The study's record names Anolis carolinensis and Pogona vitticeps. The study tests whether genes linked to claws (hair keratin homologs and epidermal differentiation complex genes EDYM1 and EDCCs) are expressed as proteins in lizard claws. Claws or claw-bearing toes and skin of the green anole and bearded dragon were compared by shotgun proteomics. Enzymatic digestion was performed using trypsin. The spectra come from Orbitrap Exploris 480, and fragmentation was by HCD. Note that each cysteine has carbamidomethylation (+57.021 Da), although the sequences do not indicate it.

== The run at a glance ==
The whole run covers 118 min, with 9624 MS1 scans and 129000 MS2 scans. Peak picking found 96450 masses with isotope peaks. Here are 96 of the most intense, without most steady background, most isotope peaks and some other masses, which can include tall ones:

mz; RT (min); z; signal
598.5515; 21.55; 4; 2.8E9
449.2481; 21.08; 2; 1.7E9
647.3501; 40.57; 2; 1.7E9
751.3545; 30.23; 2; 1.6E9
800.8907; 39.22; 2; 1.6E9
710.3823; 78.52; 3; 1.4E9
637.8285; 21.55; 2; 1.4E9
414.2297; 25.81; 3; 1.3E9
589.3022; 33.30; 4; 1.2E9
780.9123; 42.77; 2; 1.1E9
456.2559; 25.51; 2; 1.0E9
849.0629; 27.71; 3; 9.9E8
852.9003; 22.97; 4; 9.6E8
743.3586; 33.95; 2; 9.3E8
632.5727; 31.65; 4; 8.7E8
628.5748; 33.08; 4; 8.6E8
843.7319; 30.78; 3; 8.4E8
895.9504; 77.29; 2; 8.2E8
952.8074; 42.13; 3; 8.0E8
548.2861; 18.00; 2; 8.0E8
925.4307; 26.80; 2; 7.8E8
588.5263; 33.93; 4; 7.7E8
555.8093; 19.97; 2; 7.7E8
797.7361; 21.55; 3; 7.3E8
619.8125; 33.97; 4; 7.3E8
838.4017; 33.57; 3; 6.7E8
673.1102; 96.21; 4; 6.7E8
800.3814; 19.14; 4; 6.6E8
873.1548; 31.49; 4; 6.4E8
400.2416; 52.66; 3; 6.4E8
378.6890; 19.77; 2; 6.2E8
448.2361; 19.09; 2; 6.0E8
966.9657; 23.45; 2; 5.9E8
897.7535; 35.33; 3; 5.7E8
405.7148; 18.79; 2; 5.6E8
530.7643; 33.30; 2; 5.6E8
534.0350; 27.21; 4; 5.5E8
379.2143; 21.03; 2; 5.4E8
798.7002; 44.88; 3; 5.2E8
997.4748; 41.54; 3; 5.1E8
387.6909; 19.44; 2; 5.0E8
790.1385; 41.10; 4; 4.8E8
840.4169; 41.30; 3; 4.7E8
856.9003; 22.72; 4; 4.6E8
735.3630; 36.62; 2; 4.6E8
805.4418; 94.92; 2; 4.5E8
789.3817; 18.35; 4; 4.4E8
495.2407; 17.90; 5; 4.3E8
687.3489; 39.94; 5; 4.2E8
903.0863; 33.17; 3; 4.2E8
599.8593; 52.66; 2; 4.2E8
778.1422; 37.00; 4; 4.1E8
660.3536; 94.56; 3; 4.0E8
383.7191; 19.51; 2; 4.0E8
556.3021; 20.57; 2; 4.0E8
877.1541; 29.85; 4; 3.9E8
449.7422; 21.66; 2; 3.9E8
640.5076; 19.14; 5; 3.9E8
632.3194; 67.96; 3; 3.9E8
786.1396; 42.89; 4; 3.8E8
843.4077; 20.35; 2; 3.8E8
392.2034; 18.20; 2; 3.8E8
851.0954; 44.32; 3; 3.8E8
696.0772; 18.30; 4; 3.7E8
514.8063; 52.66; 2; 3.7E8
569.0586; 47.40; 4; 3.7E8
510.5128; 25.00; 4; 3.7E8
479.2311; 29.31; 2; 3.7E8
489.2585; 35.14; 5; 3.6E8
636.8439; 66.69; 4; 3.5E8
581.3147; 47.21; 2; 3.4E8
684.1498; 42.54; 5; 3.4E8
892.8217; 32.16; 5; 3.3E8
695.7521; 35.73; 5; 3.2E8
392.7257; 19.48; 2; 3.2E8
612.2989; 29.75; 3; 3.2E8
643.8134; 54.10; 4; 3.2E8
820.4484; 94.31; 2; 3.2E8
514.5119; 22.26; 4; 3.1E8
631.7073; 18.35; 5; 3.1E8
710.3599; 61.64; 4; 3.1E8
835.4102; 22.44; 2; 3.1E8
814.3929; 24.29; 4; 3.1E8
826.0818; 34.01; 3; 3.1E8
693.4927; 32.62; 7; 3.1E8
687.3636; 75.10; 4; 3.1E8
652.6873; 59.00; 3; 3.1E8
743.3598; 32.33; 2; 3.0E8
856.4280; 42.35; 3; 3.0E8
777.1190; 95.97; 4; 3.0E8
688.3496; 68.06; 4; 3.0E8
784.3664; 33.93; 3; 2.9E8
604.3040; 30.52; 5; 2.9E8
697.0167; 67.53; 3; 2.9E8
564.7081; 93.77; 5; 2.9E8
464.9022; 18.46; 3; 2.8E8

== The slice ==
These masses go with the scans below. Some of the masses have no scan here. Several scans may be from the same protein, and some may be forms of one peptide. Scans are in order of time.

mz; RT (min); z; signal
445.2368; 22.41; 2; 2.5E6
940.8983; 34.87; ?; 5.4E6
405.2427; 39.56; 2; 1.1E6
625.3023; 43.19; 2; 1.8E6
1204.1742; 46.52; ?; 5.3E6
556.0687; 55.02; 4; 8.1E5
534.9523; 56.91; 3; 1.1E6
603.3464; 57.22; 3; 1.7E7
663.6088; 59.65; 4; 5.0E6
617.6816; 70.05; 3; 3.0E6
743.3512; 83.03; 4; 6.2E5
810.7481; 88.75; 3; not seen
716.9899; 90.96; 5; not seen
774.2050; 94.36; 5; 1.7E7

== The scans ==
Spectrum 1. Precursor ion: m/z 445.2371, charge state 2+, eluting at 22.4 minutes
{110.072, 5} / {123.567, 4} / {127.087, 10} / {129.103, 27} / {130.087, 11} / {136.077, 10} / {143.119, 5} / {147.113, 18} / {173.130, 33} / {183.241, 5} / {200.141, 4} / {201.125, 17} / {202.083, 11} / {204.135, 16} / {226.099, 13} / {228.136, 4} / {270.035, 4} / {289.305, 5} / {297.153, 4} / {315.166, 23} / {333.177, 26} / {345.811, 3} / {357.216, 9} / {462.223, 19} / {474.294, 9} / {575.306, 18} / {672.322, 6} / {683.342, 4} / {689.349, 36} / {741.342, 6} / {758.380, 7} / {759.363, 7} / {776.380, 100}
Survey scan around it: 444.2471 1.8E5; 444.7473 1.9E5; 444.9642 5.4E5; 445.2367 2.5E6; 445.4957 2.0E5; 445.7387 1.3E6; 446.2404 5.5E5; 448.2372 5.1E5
Potential peptides:
- ISNLEEGK (0.99)
What each peak is: {"y7": 776.380, "y6": 689.349, "a2": 173.130, "y1-H2O": 129.103, "y3": 333.177, "b3": 315.166, "y4": 462.223, "y5": 575.306, "y1": 147.113, "b2": 201.125, "y2": 204.135, "y1-NH3": 130.087, "internal-SN": 202.083, "y6-NH3": 672.322, "b3-H2O": 297.153, "internal-NL-CO": 200.141, "internal-NL": 228.136}

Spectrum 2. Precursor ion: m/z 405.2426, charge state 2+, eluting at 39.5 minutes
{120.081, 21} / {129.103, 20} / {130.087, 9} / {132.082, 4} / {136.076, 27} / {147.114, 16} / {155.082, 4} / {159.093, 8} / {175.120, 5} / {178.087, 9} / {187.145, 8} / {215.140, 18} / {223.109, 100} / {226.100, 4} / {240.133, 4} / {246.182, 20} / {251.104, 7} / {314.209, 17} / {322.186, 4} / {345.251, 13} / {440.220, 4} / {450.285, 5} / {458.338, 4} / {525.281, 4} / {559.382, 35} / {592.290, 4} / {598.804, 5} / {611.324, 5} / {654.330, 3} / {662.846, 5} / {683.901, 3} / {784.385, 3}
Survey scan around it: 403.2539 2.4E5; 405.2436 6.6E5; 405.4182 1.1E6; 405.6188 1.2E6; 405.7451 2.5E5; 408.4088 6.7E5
Potential peptides:
- SYTIVVK (0.99)
What each peak is: {"a2": 223.109, "y5": 559.382, "Y immonium": 136.076, "y1-H2O": 129.103, "y2": 246.182, "internal-TI": 215.140, "internal-TIV": 314.209, "y1": 147.114, "y3": 345.251, "y1-NH3": 130.087, "internal-TI-CO": 187.145, "b2": 251.104, "y4": 458.338}

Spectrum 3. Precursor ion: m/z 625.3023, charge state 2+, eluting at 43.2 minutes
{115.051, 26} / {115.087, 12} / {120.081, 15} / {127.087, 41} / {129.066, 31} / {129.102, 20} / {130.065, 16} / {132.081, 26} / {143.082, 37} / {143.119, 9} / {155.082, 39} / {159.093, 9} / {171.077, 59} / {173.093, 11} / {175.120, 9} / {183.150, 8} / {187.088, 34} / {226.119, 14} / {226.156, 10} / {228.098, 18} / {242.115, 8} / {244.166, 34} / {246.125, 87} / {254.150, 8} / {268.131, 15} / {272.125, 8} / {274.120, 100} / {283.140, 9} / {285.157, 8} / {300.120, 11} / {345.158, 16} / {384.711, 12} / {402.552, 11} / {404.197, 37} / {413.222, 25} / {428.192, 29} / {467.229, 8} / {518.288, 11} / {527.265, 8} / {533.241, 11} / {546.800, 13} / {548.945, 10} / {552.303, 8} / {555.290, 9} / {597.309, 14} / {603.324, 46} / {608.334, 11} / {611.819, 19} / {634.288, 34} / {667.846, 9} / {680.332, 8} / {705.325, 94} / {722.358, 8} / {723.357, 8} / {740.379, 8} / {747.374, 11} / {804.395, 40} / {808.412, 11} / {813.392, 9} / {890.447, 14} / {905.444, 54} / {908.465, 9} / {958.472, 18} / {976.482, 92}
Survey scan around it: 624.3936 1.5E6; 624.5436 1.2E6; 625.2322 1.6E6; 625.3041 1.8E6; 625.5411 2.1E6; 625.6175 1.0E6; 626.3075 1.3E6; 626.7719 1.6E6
Potential peptides:
- SWATVATECPK (0.99)
What each peak is: {"b2": 274.120, "y6": 705.325, "y9": 976.482, "a2": 246.125, "y8": 905.444, "y7": 804.395, "internal-AT-H2O": 155.082, "y3": 404.197, "y5": 634.288, "y2": 244.166, "b4-H2O": 428.192, "y1-H2O": 129.102, "y9-H2O": 958.472, "b3": 345.158, "y4": 533.241, "internal-AT": 173.093, "y2-H2O": 226.156, "W immonium": 159.093, "b5-H2O": 527.265}

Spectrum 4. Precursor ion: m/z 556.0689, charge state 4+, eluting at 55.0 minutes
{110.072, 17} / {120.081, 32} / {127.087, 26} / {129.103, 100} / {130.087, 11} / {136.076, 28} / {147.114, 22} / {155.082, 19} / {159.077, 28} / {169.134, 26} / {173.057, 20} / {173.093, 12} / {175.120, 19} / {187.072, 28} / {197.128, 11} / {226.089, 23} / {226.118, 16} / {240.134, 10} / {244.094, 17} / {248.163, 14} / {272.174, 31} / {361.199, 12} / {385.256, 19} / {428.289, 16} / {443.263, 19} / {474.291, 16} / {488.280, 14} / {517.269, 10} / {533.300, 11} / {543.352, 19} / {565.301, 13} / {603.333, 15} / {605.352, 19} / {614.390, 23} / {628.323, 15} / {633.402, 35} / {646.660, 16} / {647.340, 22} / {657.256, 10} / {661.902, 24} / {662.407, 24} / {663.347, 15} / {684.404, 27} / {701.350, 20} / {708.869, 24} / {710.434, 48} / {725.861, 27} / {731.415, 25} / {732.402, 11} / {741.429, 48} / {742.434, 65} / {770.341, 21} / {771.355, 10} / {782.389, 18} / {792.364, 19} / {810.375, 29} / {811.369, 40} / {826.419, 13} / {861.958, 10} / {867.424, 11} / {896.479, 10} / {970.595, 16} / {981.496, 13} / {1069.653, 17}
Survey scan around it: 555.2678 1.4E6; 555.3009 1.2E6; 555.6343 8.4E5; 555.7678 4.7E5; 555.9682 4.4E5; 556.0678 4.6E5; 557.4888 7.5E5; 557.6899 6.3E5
Potential peptides:
- DAVKASETPGPVVDLKAPVVTK (0.99)
What each peak is: {"y1-H2O": 129.103, "y14^2": 710.434, "y12^2": 633.402, "y5^2": 272.174, "a2": 159.077, "b2": 187.072, "y13^2+i": 662.407, "y13^2": 661.902, "y6": 614.390, "y1": 147.114, "b7": 701.350, "y5": 543.352, "y10": 1069.653, "y9": 970.595, "y8^2": 428.289, "y18^3": 603.333, "y2": 248.163, "internal-PGPVVD": 565.301, "y1-NH3": 130.087}

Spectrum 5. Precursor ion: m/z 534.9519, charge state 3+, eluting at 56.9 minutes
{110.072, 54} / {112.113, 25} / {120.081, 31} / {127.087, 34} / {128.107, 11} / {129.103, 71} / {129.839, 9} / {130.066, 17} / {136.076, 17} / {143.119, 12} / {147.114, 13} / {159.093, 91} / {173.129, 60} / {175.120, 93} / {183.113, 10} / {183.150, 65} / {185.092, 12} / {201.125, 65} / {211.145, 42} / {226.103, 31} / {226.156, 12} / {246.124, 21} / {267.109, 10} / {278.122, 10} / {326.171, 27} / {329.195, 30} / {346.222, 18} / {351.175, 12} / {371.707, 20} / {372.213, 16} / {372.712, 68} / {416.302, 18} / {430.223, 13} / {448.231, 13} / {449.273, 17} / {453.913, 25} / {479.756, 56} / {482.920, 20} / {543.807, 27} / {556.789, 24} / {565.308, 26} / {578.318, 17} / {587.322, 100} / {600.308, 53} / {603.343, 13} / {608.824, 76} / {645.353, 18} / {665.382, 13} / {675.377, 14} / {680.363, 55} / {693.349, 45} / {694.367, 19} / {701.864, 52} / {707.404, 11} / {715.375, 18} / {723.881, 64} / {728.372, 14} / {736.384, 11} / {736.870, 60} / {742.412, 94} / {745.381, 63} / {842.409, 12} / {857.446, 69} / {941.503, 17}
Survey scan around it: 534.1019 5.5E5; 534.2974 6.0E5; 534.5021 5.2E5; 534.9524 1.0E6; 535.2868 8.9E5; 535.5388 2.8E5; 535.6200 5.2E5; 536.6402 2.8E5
Potential peptides:
- ISWSK[+43.0058]VDANIRDR (0.85)
What each peak is: {"y1": 175.120, "W immonium": 159.093, "y10^2": 608.824, "b6^2": 372.712, "b2": 201.125, "y12^2": 745.381, "a2": 173.129, "y12-NH3^2": 736.870, "y8^2": 479.756, "y10-NH3^2": 600.308, "y11^2": 701.864, "y11-NH3^2": 693.349, "y9^2": 565.308, "y9-NH3^2": 556.789, "b7^2": 430.223, "b7-NH3": 842.409, "y12-H2O^2": 736.384, "b2-H2O": 183.113}

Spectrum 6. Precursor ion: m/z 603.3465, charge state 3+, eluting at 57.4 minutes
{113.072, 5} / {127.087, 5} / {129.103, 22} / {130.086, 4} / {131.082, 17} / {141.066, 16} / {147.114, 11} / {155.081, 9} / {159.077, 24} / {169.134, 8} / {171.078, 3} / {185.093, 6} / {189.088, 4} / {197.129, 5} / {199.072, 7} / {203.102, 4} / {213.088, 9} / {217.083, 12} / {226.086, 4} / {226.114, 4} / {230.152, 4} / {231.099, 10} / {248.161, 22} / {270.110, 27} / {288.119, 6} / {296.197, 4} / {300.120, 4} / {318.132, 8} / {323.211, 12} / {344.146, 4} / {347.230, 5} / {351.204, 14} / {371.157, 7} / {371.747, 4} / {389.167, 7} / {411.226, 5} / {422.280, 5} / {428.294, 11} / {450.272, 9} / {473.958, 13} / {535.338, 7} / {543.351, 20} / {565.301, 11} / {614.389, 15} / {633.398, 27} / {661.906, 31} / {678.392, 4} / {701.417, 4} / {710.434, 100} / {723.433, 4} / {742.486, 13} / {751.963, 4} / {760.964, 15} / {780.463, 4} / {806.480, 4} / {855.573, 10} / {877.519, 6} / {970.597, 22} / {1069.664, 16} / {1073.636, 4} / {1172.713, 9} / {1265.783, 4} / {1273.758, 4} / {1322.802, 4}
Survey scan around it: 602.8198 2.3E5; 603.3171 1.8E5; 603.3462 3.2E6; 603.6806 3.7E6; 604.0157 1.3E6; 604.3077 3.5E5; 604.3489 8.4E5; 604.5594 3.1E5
Against scan 4, this peptide measures about 413.23 Da lighter. Recurring here: that scan's y5, y6, y8^2, y9, y10, y12^2, y13^2 and y14^2. Shifted by that mass: scan 4's b7 to 288.119 (b3 here).
Potential peptides:
- ASETPGPVVDLKAPVVTK (0.99)
What each peak is: {"y14^2": 710.434, "y13^2": 661.906, "y12^2": 633.398, "b3-H2O": 270.110, "b2": 159.077, "y9": 970.597, "y2": 248.161, "y1-H2O": 129.103, "y5": 543.351, "a2": 131.082, "b2-H2O": 141.066, "y10": 1069.664, "y6": 614.389, "y15^2": 760.964, "internal-PGPV": 351.204, "y7": 742.486, "internal-SE": 217.083, "internal-PGPVVD": 565.301, "y8^2": 428.294, "y1": 147.114, "y8": 855.573, "internal-ET": 231.099, "internal-ET-H2O": 213.088, "internal-PG": 155.081, "internal-PGPVV": 450.272, "internal-SET": 318.132, "internal-PV-CO": 169.134, "b4": 389.167, "b4-H2O": 371.157, "y10^2": 535.338, "internal-SE-H2O": 199.072, "b3": 288.119, "internal-PG-CO": 127.087, "y3": 347.230, "internal-PV": 197.129, "internal-PVVD": 411.226, "internal-ET-CO": 203.102, "internal-SET-H2O": 300.120, "y1-NH3": 130.086, "y13": 1322.802, "y7^2": 371.747, "internal-SE-CO": 189.088, "internal-PVV": 296.197, "y15-H2O^2": 751.963, "y12": 1265.783, "y2-H2O": 230.152}

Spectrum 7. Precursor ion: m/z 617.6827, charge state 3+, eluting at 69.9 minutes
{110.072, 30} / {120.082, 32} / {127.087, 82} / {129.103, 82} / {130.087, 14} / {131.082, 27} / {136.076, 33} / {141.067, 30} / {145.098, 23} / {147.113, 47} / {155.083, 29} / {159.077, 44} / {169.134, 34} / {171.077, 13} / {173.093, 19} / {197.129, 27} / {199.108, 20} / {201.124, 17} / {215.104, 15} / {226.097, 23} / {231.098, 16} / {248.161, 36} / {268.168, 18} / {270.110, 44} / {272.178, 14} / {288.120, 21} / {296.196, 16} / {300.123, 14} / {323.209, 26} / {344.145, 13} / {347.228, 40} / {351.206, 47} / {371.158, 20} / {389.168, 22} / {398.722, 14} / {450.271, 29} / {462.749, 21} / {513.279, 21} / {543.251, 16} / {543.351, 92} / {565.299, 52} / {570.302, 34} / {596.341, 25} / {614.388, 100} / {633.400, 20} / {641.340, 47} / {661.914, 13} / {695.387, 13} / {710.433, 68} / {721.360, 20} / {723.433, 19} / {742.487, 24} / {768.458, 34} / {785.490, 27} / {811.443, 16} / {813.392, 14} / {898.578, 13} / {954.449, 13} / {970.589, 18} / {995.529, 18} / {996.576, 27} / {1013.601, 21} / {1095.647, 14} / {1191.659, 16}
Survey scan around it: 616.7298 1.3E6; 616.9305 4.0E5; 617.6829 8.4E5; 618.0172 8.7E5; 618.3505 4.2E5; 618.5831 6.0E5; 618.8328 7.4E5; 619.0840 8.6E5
Compared with scan 6, the neutral mass is about 43.01 Da heavier. Shared peaks include that scan's b2, b3, b4, y1, y2, y3, y5 and y6. Shifted by that mass: scan 6's y7 to 785.490, y8 to 898.578, y9 to 1013.601.
Potential peptides:
- ASETPGPVVDLK[+43.0058]APVVTK (0.90)
What each peak is: {"y6": 614.388, "y5": 543.351, "internal-PG-CO": 127.087, "y1-H2O": 129.103, "internal-PGPVVD": 565.299, "y1": 147.113, "internal-PGPV": 351.206, "b3-H2O": 270.110, "b2": 159.077, "y3": 347.228, "y2": 248.161, "internal-PV-CO": 169.134, "y7-NH3": 768.458, "b2-H2O": 141.067, "internal-PG": 155.083, "internal-PGPVV": 450.271, "y9-NH3": 996.576, "a2": 131.082, "internal-PV": 197.129, "y7": 785.490, "b4": 389.168, "y9": 1013.601, "b3": 288.120, "b8-H2O": 721.360, "b4-H2O": 371.158, "internal-TP": 199.108, "y14-NH3^2": 723.433, "internal-APV": 268.168, "internal-VT": 201.124, "internal-PVV": 296.196, "internal-ET": 231.098, "internal-VD": 215.104, "y5^2": 272.178, "y10-NH3": 1095.647, "y1-NH3": 130.087, "y8": 898.578}

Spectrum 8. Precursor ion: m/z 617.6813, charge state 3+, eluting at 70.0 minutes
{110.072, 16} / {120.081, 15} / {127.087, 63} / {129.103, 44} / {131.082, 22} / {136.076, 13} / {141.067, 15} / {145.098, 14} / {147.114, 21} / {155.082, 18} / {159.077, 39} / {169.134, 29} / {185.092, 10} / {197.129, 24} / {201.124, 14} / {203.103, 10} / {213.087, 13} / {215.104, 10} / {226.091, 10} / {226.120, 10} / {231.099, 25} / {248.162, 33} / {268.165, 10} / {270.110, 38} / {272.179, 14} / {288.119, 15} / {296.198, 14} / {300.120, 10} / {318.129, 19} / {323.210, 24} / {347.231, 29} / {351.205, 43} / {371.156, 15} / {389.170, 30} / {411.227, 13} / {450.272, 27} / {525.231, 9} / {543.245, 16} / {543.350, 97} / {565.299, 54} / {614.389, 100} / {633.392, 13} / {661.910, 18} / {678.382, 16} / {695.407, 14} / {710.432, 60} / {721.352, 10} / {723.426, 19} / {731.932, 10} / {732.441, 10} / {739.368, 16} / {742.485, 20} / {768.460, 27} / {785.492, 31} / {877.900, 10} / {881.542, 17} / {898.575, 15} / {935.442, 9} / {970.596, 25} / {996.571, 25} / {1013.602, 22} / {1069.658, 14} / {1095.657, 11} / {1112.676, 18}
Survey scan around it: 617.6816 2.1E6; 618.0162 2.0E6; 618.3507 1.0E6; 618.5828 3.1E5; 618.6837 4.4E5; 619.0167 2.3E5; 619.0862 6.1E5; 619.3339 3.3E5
Same precursor as scan 7 and at about the same time. Recurring here: scan 7's y2, y3, y5, y5^2, y6, y7, y8 and y9.
Potential peptides:
- ASETPGPVVDLK[+43.0058]APVVTK (0.90)
What each peak is: {"y6": 614.389, "y5": 543.350, "internal-PG-CO": 127.087, "internal-PGPVVD": 565.299, "y1-H2O": 129.103, "internal-PGPV": 351.205, "b2": 159.077, "b3-H2O": 270.110, "y2": 248.162, "y7": 785.492, "b4": 389.170, "internal-PV-CO": 169.134, "y3": 347.231, "internal-PGPVV": 450.272, "y7-NH3": 768.460, "y9-NH3": 996.571, "internal-ET": 231.099, "internal-PV": 197.129, "y9": 1013.602, "a2": 131.082, "y1": 147.114, "y14-NH3^2": 723.426, "internal-SET": 318.129, "internal-PG": 155.082, "y10": 1112.676, "y8-NH3": 881.542, "b6": 543.245, "b8": 739.368, "b2-H2O": 141.067, "b3": 288.119, "y8": 898.575, "b4-H2O": 371.156, "y5^2": 272.179, "internal-PVVDLK[+43.0058]": 695.407, "internal-PVV": 296.198, "internal-VT": 201.124, "internal-ET-H2O": 213.087, "internal-PVVD": 411.227, "y10-NH3": 1095.657, "internal-VD": 215.104, "internal-APV": 268.165, "internal-SET-H2O": 300.120, "b8-H2O": 721.352, "y14^2": 731.932, "internal-ET-CO": 203.103, "b6-H2O": 525.231, "b10-H2O": 935.442}

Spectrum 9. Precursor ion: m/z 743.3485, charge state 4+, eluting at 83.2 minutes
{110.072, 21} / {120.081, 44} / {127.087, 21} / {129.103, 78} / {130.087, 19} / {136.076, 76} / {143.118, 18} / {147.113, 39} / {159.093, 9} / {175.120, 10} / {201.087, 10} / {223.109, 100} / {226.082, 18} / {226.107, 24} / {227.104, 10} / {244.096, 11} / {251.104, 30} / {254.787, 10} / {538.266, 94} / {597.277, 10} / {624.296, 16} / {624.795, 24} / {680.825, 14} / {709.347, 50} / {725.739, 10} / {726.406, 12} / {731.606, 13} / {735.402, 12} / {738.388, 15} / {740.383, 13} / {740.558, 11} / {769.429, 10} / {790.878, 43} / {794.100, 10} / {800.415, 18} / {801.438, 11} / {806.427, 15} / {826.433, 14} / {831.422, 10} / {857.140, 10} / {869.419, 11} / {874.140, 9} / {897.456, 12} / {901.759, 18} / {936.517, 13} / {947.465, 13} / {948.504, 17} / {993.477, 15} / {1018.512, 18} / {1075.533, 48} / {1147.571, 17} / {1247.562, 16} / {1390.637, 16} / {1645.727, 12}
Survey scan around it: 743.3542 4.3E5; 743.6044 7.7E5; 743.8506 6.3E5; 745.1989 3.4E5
Potential peptides:
- SYFFRVFAENEYGIGDPCETRDAVK (0.90)
What each peak is: {"a2": 223.109, "y9^2": 538.266, "y1-H2O": 129.103, "Y immonium": 136.076, "y13^2": 709.347, "y9": 1075.533, "F immonium": 120.081, "y14^2": 790.878, "y1": 147.113, "b2": 251.104, "y11^2+i": 624.795, "y1-NH3": 130.087, "b8": 1018.512, "internal-EN-H2O": 226.082, "b6": 800.415, "b9": 1147.571, "y11^2": 624.296, "b11": 1390.637, "y11": 1247.562, "y12^2": 680.825, "b7": 947.465, "internal-EN": 244.096, "internal-AE": 201.087}

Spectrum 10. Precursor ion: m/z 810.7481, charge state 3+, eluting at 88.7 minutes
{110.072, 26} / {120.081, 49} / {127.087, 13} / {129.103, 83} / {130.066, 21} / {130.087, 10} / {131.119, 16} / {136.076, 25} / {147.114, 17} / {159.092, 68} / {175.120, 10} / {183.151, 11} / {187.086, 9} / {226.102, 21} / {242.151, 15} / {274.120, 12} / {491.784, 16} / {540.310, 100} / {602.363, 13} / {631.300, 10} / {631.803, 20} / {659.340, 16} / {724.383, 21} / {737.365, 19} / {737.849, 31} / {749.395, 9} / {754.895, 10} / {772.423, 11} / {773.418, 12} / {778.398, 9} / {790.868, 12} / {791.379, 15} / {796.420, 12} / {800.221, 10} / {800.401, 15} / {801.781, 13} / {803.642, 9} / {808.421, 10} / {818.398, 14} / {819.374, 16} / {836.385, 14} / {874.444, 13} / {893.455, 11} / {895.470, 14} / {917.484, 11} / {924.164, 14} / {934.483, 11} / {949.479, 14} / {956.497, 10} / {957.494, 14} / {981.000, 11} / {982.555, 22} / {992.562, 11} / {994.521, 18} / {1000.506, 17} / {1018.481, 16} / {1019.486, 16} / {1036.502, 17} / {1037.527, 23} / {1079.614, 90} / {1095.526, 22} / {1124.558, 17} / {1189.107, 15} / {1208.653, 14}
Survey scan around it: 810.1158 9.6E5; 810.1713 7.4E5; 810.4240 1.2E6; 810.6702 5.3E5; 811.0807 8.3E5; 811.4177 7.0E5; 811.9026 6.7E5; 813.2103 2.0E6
Potential peptides:
- EASKDSAFISWEPPIIDGGSPVK (0.90)
What each peak is: {"y11^2": 540.310, "y11": 1079.614, "y1-H2O": 129.103, "W immonium": 159.092, "F immonium": 120.081, "y10": 982.555, "b10": 1036.502, "y1": 147.114, "y10^2": 491.784, "b10-H2O+i": 1019.486, "y7": 659.340, "b10-H2O": 1018.481, "b8": 836.385, "y12": 1208.653, "y8": 772.423, "y1-NH3": 130.087}

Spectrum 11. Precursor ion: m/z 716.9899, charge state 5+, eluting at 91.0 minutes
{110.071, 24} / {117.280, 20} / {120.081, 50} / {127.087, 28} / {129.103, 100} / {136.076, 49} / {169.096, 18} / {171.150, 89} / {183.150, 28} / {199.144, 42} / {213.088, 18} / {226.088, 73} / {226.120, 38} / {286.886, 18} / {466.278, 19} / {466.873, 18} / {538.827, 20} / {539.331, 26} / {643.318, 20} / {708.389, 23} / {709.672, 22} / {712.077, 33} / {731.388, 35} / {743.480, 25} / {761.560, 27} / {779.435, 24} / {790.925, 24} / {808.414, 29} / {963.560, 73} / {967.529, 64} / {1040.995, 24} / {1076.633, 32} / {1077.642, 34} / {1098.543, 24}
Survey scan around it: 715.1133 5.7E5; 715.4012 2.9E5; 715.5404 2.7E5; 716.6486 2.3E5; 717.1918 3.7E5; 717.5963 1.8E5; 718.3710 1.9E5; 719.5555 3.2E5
Potential peptides:
- VVDTTRSSISLSWSKPAYDGGSPIIGYLVEVKR (0.60)
What each peak is: {"a2": 171.150, "y8": 963.560, "y18^2": 967.529, "Y immonium": 136.076, "b2": 199.144, "y9+i": 1077.642, "y9": 1076.633, "y9^2+i": 539.331, "y6": 743.480, "y9^2": 538.827}

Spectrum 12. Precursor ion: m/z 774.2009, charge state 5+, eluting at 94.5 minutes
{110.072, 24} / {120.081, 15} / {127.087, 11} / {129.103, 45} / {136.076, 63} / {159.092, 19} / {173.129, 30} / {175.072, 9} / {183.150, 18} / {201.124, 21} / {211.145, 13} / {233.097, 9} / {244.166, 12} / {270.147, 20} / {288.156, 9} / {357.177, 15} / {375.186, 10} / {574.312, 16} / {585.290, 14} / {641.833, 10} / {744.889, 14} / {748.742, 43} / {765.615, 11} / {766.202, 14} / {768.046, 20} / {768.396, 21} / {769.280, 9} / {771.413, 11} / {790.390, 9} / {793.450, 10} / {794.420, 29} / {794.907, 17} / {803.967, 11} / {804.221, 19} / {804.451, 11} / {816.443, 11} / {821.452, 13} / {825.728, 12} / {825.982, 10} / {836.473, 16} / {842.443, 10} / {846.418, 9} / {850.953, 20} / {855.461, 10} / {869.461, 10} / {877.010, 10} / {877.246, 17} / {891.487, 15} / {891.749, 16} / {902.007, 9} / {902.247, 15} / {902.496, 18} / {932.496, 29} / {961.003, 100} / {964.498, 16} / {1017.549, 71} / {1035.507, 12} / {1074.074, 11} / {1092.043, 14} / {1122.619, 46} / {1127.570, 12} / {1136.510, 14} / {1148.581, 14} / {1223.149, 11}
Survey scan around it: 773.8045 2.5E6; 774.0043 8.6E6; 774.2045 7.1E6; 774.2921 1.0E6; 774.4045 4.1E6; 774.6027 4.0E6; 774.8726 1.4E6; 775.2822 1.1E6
Potential peptides:
- SSISLSWSKPAYDGGSPIIGYLVEVKRADTDNWVR (0.90)
What each peak is: {"y16^2": 961.003, "y17^2": 1017.549, "Y immonium": 136.076, "y19^2": 1122.619, "y19^3": 748.742, "internal-SI-CO": 173.129, "y15^2": 932.496, "y13^2": 794.420, "internal-SI": 201.124, "b3-H2O": 270.147, "y14^2": 850.953, "W immonium": 159.092, "internal-PI-CO": 183.150, "y4": 574.312, "b27^3": 964.498, "b4-H2O": 357.177, "y12^2": 744.889, "internal-PI": 211.145, "b11-NH3": 1127.570, "y18^2": 1074.074, "y22^2": 1223.149, "y14-NH3^2": 842.443, "b4": 375.186, "b2": 175.072, "b3": 288.156, "y6": 790.390}

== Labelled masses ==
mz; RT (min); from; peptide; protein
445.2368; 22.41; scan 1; ISNLEEGK; TTN
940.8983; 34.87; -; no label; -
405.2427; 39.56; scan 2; SYTIVVK; TTN
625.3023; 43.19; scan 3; SWATVATECPK; TTN
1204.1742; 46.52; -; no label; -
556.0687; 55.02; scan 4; DAVKASETPGPVVDLKAPVVTK; TTN
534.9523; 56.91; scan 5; ISWSK[+43.0058]VDANIRDR; TTN
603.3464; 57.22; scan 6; ASETPGPVVDLKAPVVTK; TTN
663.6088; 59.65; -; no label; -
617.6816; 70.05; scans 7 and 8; ASETPGPVVDLK[+43.0058]APVVTK; TTN
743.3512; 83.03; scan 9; SYFFRVFAENEYGIGDPCETRDAVK; TTN
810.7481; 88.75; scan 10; EASKDSAFISWEPPIIDGGSPVK; TTN
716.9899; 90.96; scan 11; VVDTTRSSISLSWSKPAYDGGSPIIGYLVEVKR (uncertain); TTN, if the peptide is right
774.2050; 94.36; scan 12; SSISLSWSKPAYDGGSPIIGYLVEVKRADTDNWVR; TTN

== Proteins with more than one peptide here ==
- Scans 1, 2, 3, 4, 5, 6, 7, 8, 9, 10 and 12: 9 peptides of Titin (TTN, A0ABM5EUM0). These scans cover residues 21676-21710, 21798-21810, 21849-21855, 21870-21892, 21905-21915 and 21920-21970 of its 35318 residues. Scan 11 may belong here too.